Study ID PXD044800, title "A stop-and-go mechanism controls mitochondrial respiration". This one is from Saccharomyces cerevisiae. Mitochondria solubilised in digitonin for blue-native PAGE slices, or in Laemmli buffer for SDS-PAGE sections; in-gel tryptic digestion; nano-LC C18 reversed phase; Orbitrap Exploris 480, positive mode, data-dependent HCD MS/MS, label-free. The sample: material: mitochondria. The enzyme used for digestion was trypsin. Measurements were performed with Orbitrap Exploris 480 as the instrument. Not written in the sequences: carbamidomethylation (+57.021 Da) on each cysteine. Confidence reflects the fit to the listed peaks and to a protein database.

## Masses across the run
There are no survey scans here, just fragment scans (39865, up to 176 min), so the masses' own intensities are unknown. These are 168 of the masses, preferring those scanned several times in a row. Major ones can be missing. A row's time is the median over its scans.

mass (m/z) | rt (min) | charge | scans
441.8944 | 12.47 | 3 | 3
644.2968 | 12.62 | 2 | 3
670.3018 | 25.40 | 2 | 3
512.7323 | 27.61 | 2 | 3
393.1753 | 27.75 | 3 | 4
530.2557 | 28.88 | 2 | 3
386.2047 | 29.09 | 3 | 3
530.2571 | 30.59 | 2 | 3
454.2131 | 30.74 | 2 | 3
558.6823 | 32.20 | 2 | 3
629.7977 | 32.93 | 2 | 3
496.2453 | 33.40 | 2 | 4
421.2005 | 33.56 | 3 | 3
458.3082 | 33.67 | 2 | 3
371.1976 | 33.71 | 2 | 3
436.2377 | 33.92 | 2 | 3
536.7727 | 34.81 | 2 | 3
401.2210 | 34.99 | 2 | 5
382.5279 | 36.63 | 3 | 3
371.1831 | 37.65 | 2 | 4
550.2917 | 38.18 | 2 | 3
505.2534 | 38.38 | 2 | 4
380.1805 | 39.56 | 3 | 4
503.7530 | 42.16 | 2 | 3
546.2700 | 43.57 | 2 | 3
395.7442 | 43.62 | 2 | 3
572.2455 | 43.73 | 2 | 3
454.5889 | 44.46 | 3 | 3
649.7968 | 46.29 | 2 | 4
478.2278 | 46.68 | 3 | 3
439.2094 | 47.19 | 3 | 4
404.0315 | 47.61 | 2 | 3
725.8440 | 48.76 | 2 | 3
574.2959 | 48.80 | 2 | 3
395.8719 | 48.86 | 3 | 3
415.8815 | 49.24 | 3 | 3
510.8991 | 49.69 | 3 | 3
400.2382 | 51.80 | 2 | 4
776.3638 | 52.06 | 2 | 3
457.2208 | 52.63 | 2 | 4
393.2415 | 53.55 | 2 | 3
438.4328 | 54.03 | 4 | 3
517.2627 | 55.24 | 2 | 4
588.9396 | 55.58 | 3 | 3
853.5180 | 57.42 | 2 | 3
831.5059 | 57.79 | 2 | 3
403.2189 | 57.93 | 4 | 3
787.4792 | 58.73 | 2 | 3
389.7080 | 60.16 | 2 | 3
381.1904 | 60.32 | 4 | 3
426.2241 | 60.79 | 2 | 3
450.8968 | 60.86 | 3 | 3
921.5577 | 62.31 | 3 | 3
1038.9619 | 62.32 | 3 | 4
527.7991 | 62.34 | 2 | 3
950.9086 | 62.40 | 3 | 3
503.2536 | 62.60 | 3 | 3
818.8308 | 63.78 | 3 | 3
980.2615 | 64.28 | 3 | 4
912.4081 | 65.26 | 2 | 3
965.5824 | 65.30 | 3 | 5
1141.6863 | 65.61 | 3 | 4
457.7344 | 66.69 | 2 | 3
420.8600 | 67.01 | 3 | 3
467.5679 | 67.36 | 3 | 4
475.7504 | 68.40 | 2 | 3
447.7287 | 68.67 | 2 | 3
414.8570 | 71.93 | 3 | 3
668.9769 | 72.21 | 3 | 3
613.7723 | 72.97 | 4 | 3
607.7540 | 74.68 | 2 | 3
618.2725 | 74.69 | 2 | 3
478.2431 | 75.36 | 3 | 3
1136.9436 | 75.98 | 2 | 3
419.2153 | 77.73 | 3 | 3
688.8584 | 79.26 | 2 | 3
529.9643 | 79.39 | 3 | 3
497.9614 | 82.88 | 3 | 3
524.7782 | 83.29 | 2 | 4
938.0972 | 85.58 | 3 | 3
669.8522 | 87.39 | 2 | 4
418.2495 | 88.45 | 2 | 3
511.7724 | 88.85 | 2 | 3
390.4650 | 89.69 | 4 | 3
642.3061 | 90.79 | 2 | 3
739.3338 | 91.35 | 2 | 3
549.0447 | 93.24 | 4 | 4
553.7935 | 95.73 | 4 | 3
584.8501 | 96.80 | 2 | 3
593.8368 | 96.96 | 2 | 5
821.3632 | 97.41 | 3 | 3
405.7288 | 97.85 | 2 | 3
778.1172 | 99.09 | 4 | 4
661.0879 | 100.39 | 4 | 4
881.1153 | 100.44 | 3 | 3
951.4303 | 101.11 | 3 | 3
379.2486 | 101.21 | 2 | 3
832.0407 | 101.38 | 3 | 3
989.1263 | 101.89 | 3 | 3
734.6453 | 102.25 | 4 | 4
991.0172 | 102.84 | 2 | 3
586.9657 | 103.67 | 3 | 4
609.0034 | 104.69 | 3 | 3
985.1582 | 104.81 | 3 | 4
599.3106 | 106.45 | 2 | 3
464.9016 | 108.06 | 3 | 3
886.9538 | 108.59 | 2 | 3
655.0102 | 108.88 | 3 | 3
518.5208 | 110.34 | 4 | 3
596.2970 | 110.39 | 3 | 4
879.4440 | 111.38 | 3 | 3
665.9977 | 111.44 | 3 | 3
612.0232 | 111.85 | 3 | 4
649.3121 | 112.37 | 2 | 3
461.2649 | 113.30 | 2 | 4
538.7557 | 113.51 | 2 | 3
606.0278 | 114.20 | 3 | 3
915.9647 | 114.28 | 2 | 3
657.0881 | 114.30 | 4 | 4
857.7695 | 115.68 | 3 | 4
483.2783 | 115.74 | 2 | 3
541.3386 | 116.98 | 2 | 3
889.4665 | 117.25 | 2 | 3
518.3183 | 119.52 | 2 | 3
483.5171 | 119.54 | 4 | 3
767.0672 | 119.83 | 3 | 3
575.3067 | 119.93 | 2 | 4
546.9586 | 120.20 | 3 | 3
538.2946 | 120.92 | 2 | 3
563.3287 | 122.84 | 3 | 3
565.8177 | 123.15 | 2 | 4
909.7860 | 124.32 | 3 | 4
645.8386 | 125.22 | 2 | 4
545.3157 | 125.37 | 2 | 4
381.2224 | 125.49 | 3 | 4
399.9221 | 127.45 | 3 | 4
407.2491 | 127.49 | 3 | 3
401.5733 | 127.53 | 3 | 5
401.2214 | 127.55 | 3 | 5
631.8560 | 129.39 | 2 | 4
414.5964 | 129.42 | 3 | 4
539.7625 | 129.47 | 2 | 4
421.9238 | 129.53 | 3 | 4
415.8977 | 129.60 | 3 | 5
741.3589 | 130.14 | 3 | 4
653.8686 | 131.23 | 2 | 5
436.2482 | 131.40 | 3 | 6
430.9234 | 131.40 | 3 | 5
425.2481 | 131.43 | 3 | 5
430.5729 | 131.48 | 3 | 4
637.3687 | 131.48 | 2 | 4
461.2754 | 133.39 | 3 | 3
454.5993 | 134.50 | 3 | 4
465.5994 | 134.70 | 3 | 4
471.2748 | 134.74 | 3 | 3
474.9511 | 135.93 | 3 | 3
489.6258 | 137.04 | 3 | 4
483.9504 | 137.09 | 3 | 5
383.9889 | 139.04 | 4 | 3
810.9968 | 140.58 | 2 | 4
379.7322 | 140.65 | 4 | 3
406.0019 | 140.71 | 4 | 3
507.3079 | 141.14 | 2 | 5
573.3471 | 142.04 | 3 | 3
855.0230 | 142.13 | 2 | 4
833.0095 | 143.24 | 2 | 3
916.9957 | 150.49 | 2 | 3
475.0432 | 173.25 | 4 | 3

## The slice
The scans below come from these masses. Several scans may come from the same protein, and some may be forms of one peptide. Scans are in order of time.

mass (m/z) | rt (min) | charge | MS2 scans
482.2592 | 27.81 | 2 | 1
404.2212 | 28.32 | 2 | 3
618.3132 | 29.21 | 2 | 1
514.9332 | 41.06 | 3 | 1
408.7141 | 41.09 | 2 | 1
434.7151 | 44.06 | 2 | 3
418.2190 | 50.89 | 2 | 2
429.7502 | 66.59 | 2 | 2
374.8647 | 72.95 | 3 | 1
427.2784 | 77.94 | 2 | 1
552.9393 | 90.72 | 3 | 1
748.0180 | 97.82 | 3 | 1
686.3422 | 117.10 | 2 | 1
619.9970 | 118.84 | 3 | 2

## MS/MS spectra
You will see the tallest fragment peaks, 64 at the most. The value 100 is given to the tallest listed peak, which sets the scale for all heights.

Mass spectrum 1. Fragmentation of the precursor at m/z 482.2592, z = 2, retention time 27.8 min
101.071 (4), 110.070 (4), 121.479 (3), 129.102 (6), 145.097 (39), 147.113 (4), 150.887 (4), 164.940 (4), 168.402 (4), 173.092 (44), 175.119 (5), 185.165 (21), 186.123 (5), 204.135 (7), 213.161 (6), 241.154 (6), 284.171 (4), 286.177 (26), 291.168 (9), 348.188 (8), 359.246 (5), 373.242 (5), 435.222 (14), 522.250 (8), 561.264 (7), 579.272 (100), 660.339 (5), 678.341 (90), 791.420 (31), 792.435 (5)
Suggested sequence: TAIVGSSGSGK
Certainty: 99%
Annotation: 147.113: y1 +K, 204.135: y2 +G, 291.168: y3 +S, 348.188: y4 +G, 435.222: y5 +S, 522.250: y6 +S, 579.272: y7 +G, 678.341: y8 +V, 791.420: y9 +I, 173.092: b2 +TA, 286.177: b3 +I, 129.102: y1-H2O, 186.123: y2-H2O, 561.264: y7-H2O, 660.339: y8-H2O, 145.097: a2, 185.165: int. IV-CO, 213.161: int. IV

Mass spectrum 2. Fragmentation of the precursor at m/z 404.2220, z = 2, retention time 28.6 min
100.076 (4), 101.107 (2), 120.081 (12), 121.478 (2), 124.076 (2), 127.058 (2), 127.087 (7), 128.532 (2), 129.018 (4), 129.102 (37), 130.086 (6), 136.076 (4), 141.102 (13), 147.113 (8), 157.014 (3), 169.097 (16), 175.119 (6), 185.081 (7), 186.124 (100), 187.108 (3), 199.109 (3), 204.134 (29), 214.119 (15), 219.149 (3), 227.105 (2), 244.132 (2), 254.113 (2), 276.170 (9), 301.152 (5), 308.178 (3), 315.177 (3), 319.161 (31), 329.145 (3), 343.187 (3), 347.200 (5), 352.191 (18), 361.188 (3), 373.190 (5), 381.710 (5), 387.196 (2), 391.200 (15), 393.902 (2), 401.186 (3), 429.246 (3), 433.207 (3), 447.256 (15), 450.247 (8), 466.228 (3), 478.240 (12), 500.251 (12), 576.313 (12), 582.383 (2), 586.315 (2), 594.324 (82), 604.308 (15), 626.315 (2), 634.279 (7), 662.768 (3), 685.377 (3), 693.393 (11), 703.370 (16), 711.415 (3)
Suggested sequence: NVFKDGK
Certainty: 99%
Annotation: 147.113: y1 +K, 204.134: y2 +G, 319.161: y3 +D, 447.256: y4 +K, 594.324: y5 +F, 693.393: y6 +V, 347.200: y6^2, 214.119: b2 +NV, 361.188: b3 +F, 604.308: b5 +KD, 129.102: y1-H2O, 130.086: y1-NH3, 187.108: y2-NH3, 301.152: y3-H2O, 429.246: y4-H2O, 576.313: y5-H2O, 186.124: a2, 244.132: int. KD, 276.170: int. FK, 391.200: int. FKD, 101.107: imm. K, 120.081: imm. F

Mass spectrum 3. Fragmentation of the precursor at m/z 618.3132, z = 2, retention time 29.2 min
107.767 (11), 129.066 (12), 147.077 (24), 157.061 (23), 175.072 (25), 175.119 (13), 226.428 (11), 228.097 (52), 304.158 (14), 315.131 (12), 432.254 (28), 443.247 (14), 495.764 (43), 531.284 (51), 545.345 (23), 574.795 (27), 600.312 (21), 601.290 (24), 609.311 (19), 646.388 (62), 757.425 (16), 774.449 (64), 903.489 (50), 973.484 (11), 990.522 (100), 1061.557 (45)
Suggested sequence: SSASEQTLKER
Certainty: 99%
Annotation: 175.119: y1 +R, 304.158: y2 +E, 432.254: y3 +K, 545.345: y4 +L, 646.388: y5 +T, 774.449: y6 +Q, 903.489: y7 +E, 990.522: y8 +S, 495.764: y8^2, 1061.557: y9 +A, 531.284: y9^2, 574.795: y10^2 +S, 175.072: b2 +SS, 757.425: y6-NH3, 443.247: y7-H2O^2, 973.484: y8-NH3, 157.061: b2-H2O, 228.097: b3-H2O, 315.131: b4-H2O, 147.077: a2, 609.311: p-H2O^2

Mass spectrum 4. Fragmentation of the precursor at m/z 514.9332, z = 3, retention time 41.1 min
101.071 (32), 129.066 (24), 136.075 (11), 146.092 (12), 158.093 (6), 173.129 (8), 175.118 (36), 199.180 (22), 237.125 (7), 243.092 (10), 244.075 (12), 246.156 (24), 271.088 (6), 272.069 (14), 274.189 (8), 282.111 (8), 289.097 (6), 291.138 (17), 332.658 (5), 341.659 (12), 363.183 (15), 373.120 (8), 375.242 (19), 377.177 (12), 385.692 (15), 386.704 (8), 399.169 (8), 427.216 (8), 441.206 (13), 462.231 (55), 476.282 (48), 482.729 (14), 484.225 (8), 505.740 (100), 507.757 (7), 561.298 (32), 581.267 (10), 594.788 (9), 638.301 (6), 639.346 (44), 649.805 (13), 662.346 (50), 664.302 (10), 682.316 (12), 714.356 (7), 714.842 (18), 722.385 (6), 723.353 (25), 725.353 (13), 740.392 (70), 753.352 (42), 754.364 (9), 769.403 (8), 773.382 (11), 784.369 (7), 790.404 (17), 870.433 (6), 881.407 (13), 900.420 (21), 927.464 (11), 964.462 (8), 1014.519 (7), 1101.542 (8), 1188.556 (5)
Suggested sequence: IIQSSSGTETHNIR
Certainty: 90%
Annotation: 175.118: y1 +R, 769.403: y6, 870.433: y7 +T, 927.464: y8 +G, 507.757: y9^2 +S, 1101.542: y10 +S, 1188.556: y11 +S, 594.788: y11^2, 158.093: y1-NH3, 427.216: y7-NH3^2, 649.805: y12-H2O^2, 199.180: a2, 101.071: imm. Q

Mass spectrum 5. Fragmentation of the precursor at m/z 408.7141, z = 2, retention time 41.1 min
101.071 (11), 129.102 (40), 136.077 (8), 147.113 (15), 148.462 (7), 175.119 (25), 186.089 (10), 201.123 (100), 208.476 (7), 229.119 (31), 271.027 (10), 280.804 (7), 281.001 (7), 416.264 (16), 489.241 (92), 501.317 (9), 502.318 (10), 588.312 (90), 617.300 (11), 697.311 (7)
Suggested sequence: DLVGQER
Certainty: 55%
Annotation: 175.119: y1 +R, 489.241: y4 +GQE, 588.312: y5 +V, 229.119: b2 +DL, 201.123: a2, 186.089: int. GQ, 101.071: imm. Q

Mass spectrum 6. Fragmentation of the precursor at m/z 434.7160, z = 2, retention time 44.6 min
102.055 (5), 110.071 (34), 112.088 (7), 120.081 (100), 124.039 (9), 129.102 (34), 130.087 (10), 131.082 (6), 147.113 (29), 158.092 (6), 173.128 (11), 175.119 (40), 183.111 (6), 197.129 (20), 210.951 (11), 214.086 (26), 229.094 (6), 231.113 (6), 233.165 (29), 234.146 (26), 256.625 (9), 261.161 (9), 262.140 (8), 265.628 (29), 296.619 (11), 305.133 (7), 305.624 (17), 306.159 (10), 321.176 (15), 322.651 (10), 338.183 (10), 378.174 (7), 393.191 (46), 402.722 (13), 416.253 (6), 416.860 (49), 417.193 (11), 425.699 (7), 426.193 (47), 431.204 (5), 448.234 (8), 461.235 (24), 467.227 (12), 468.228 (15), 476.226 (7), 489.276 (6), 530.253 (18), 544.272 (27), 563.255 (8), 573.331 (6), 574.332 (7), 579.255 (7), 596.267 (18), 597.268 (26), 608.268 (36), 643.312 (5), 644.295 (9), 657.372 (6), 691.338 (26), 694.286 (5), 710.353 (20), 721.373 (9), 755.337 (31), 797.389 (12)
Suggested sequence: LFM[+15.9949]AQDK
Certainty: 98%
Annotation: 147.113: y1 +K, 262.140: y2 +D, 461.235: y4 +AQ, 608.268: y5 +M[+15.9949], 755.337: y6 +F, 378.174: y6^2, 261.161: b2 +LF, 129.102: y1-H2O, 130.087: y1-NH3, 544.272: y5-CH4SO, 691.338: y6-CH4SO, 233.165: a2, 120.081: imm. F

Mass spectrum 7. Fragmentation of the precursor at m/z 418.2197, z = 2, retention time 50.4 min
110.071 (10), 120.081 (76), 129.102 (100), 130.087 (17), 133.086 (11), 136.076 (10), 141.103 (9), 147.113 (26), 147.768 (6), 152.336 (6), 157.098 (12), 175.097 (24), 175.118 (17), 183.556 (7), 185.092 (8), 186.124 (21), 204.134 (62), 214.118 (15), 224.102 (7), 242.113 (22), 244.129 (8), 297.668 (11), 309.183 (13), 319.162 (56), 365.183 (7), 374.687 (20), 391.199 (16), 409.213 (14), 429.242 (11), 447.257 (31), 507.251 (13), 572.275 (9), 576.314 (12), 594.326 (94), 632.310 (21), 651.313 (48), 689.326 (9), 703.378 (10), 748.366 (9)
Relative to scan 2, this peptide measures about 28.00 Da heavier. Shared peaks include scan 2's y1, y2, y3, y4 and y5. Shifted by that mass: that scan's b2 to 242.113, b5 to 632.310.
Suggested sequence: [+27.9949]-NVFKDGK
Certainty: 85%
Annotation: 147.113: y1 +K, 204.134: y2 +G, 319.162: y3 +D, 447.257: y4 +K, 594.326: y5 +F, 297.668: y5^2, 242.113: b2 +[+27.9949]-NV, 632.310: b5 +FKD, 689.326: b6 +G, 129.102: y1-H2O, 130.087: y1-NH3, 186.124: y2-H2O, 429.242: y4-H2O, 576.314: y5-H2O, 224.102: b2-H2O, 214.118: a2, 409.213: p-H2O^2, 244.129: int. KD, 391.199: int. FKD, 120.081: imm. F

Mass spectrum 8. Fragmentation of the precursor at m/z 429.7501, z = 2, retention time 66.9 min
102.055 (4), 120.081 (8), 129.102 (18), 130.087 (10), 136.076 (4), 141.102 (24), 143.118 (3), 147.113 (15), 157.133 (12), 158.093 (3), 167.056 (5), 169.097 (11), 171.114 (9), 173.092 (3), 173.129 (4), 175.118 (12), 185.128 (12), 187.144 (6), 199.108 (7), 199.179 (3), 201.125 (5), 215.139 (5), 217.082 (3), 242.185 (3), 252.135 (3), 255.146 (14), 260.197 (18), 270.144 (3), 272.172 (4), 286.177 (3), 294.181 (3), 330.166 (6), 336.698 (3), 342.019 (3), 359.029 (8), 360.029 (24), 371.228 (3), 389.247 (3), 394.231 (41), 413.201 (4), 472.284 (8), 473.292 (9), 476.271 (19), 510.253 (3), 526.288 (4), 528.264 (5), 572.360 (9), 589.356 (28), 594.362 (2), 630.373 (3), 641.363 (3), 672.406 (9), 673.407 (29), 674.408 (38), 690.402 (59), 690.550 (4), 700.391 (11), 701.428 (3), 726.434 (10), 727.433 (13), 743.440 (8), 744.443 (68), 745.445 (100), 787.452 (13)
Suggested sequence: APTLSELK
Certainty: 99%
Annotation: 147.113: y1 +K, 260.197: y2 +L, 476.271: y4 +SE, 589.356: y5 +L, 690.402: y6 +T, 787.452: y7 +P, 394.231: y7^2, 169.097: b2 +AP, 270.144: b3 +T, 129.102: y1-H2O, 130.087: y1-NH3, 242.185: y2-H2O, 371.228: y3-H2O, 286.177: y5-H2O^2, 336.698: y6-H2O^2, 252.135: b3-H2O, 141.102: a2, 330.166: int. LSE, 528.264: int. PTLSE, 102.055: imm. E

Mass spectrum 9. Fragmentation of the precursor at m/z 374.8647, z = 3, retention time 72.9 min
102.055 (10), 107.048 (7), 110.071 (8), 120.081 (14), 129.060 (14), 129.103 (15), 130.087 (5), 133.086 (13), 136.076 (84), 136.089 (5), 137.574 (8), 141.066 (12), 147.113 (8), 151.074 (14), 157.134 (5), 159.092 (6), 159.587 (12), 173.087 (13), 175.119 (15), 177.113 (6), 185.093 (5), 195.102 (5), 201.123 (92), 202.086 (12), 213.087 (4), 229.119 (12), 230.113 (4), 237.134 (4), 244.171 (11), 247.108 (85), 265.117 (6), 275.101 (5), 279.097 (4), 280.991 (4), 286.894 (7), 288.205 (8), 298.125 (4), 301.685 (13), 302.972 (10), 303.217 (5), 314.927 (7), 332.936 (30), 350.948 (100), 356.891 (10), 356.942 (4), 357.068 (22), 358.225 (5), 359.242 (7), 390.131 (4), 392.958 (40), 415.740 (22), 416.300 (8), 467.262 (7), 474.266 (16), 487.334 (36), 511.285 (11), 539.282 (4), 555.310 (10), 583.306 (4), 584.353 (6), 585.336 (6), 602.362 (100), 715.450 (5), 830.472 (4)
Suggested sequence: EYDIDALRK
Certainty: 99%
Annotation: 147.113: y1 +K, 303.217: y2 +R, 416.300: y3 +L, 487.334: y4 +A, 244.171: y4^2, 602.362: y5 +D, 301.685: y5^2, 715.450: y6 +I, 358.225: y6^2, 830.472: y7 +D, 415.740: y7^2, 129.103: y1-H2O, 130.087: y1-NH3, 584.353: y5-H2O, 585.336: y5-NH3, 275.101: b2-H2O, 390.131: b3-H2O, 102.055: a1, 265.117: a2, 136.076: imm. Y

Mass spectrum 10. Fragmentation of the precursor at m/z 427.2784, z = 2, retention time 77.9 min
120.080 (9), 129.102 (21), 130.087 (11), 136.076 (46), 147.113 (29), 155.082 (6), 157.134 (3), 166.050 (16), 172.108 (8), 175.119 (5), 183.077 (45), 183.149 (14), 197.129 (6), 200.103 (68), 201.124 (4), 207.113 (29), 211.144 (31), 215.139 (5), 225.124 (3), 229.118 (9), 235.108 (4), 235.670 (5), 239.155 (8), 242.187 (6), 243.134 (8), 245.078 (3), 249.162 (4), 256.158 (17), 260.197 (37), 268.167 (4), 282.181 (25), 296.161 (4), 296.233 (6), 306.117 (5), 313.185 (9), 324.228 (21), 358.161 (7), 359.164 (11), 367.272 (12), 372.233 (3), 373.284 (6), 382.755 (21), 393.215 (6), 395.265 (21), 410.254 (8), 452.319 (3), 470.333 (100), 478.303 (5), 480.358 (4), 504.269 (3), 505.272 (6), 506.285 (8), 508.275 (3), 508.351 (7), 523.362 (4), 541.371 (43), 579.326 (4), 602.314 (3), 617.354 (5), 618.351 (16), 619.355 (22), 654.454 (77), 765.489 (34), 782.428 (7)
Suggested sequence: AQLAPLIK
Certainty: 99%
Annotation: 147.113: y1 +K, 260.197: y2 +I, 373.284: y3 +L, 470.333: y4 +P, 235.670: y4^2, 541.371: y5 +A, 654.454: y6 +L, 200.103: b2 +AQ, 313.185: b3 +L, 129.102: y1-H2O, 130.087: y1-NH3, 242.187: y2-H2O, 765.489: y7-NH3, 183.077: b2-NH3, 296.161: b3-NH3, 172.108: a2, 183.149: int. PL-CO, 211.144: int. PL, 282.181: int. LAP, 324.228: int. PLI, 395.265: int. LAPL

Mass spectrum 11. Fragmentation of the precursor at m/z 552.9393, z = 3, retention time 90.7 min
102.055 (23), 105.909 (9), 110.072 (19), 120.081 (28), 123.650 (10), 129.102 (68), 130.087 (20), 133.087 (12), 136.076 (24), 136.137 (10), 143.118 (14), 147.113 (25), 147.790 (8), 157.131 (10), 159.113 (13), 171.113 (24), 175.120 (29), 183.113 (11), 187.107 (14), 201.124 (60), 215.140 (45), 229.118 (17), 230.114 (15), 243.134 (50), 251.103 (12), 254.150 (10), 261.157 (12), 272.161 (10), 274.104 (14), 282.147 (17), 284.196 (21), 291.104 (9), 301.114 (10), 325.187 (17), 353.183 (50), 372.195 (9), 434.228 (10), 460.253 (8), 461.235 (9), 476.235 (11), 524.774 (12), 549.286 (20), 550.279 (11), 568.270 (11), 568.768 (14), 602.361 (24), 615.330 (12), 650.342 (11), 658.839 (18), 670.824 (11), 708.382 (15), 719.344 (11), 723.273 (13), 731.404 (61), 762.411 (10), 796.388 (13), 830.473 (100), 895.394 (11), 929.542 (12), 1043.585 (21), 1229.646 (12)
Suggested sequence: no confident match

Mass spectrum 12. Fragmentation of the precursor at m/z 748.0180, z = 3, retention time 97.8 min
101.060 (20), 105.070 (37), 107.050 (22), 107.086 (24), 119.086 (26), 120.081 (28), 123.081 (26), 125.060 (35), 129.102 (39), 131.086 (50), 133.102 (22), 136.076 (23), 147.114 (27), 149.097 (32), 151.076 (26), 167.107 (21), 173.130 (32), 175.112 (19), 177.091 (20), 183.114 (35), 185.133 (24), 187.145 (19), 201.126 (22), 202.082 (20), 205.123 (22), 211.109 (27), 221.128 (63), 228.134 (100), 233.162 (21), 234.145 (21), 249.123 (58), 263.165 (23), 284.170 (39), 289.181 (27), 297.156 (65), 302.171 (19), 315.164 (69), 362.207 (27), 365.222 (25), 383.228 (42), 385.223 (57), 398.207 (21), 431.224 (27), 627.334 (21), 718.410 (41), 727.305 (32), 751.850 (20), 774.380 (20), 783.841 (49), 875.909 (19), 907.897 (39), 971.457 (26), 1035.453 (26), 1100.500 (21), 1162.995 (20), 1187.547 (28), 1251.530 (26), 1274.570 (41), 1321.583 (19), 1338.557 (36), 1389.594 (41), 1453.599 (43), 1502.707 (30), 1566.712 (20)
Suggested sequence: INSITFLDSSENM[+15.9949]M[+15.9949]EITHK
Certainty: 99%
Annotation: 147.114: y1 +K, 284.170: y2 +H, 385.223: y3 +T, 627.334: y5 +EI, 774.380: y6 +M[+15.9949], 1035.453: y8 +NM[+15.9949], 1251.530: y10 +SE, 1338.557: y11 +S, 1453.599: y12 +D, 727.305: y12^2, 783.841: y13^2 +L, 907.897: y15^2 +TF, 228.134: b2 +IN, 315.164: b3 +S, 129.102: y1-H2O, 971.457: y8-CH4SO, 1100.500: y9-CH4SO, 1274.570: y11-CH4SO, 1389.594: y12-CH4SO, 211.109: b2-NH3, 297.156: b3-H2O, 302.171: int. SIT, 362.207: int. ITF, 120.081: imm. F

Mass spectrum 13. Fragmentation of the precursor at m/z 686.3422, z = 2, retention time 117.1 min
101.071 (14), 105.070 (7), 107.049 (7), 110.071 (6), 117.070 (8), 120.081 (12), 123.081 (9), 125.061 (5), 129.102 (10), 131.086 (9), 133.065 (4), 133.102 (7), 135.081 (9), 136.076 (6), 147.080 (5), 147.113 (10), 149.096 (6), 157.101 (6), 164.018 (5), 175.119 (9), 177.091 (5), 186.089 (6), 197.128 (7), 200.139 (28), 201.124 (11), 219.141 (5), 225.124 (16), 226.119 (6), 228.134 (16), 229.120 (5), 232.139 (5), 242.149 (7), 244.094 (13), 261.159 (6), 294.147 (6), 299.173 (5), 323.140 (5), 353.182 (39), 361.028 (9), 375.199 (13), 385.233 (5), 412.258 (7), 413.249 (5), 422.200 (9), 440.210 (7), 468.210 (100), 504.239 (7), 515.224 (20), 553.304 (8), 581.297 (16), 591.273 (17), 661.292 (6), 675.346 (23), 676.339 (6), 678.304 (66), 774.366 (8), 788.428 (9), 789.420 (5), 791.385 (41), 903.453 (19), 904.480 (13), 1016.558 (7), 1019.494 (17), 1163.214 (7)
Suggested sequence: [-17.0265]-QLQDLLSSENNK
Certainty: 99%
Annotation: 147.113: y1 +K, 261.159: y2 +N, 375.199: y3 +N, 504.239: y4 +E, 591.273: y5 +S, 678.304: y6 +S, 791.385: y7 +L, 904.480: y8 +L, 1019.494: y9 +D, 225.124: b2 +[-17.0265]-QL, 353.182: b3 +Q, 468.210: b4 +D, 581.297: b5 +L, 129.102: y1-H2O, 774.366: y7-NH3, 197.128: a2, 201.124: int. LS, 229.120: int. DL, 242.149: int. LQ, 244.094: int. QD, 101.071: imm. Q

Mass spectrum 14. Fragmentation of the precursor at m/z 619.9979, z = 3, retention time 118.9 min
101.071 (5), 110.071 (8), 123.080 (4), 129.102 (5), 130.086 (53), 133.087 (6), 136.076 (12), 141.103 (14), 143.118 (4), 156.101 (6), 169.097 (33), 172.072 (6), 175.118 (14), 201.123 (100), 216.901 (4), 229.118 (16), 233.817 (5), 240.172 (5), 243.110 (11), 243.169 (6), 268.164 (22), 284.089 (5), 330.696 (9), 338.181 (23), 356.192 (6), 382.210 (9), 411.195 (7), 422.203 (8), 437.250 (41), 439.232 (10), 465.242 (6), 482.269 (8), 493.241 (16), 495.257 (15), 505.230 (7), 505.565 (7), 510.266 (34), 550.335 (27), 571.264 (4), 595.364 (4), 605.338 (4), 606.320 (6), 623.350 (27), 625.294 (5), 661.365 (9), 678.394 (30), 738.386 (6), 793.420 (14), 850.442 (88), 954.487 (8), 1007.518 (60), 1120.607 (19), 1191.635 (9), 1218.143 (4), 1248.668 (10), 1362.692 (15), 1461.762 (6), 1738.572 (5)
Suggested sequence: no confident match

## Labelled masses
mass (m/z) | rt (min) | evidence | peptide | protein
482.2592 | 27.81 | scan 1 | TAIVGSSGSGK | ATM1
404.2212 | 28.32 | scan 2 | NVFKDGK | CIT1 (or a close relative)
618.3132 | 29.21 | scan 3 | SSASEQTLKER | CIT1
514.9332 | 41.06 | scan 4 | IIQSSSGTETHNIR | ATP25
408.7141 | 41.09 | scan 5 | DLVGQER (uncertain) | ATP25, if the peptide is right
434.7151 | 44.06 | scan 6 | LFM[+15.9949]AQDK | COQ9
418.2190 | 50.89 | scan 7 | [+27.9949]-NVFKDGK | CIT1 (or a close relative)
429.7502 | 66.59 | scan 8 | APTLSELK | ATM1
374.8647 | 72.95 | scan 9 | EYDIDALRK | ATM1
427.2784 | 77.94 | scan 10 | AQLAPLIK | ATM1
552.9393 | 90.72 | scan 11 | unassigned | -
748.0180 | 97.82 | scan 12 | INSITFLDSSENM[+15.9949]M[+15.9949]EITHK | OMS1
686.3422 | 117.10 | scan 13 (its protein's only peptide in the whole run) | [-17.0265]-QLQDLLSSENNK | AIM11 (rests on one peptide)
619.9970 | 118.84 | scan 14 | unassigned | -

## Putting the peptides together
- Scans 1, 8, 9 and 10: 4 peptides of Iron-sulfur clusters transporter ATM1, mitochondrial (ATM1, P40416). These scans cover residues 83-90, 465-475, 502-510 and 549-556 of its 690 residues.
- Scans 2, 3 and 7: 2 peptides of Citrate synthase, mitochondrial (CIT1, P00890). These scans cover residues 38-48 and 231-237 of its 479 residues. 1 of the peptides could also come from a close relative.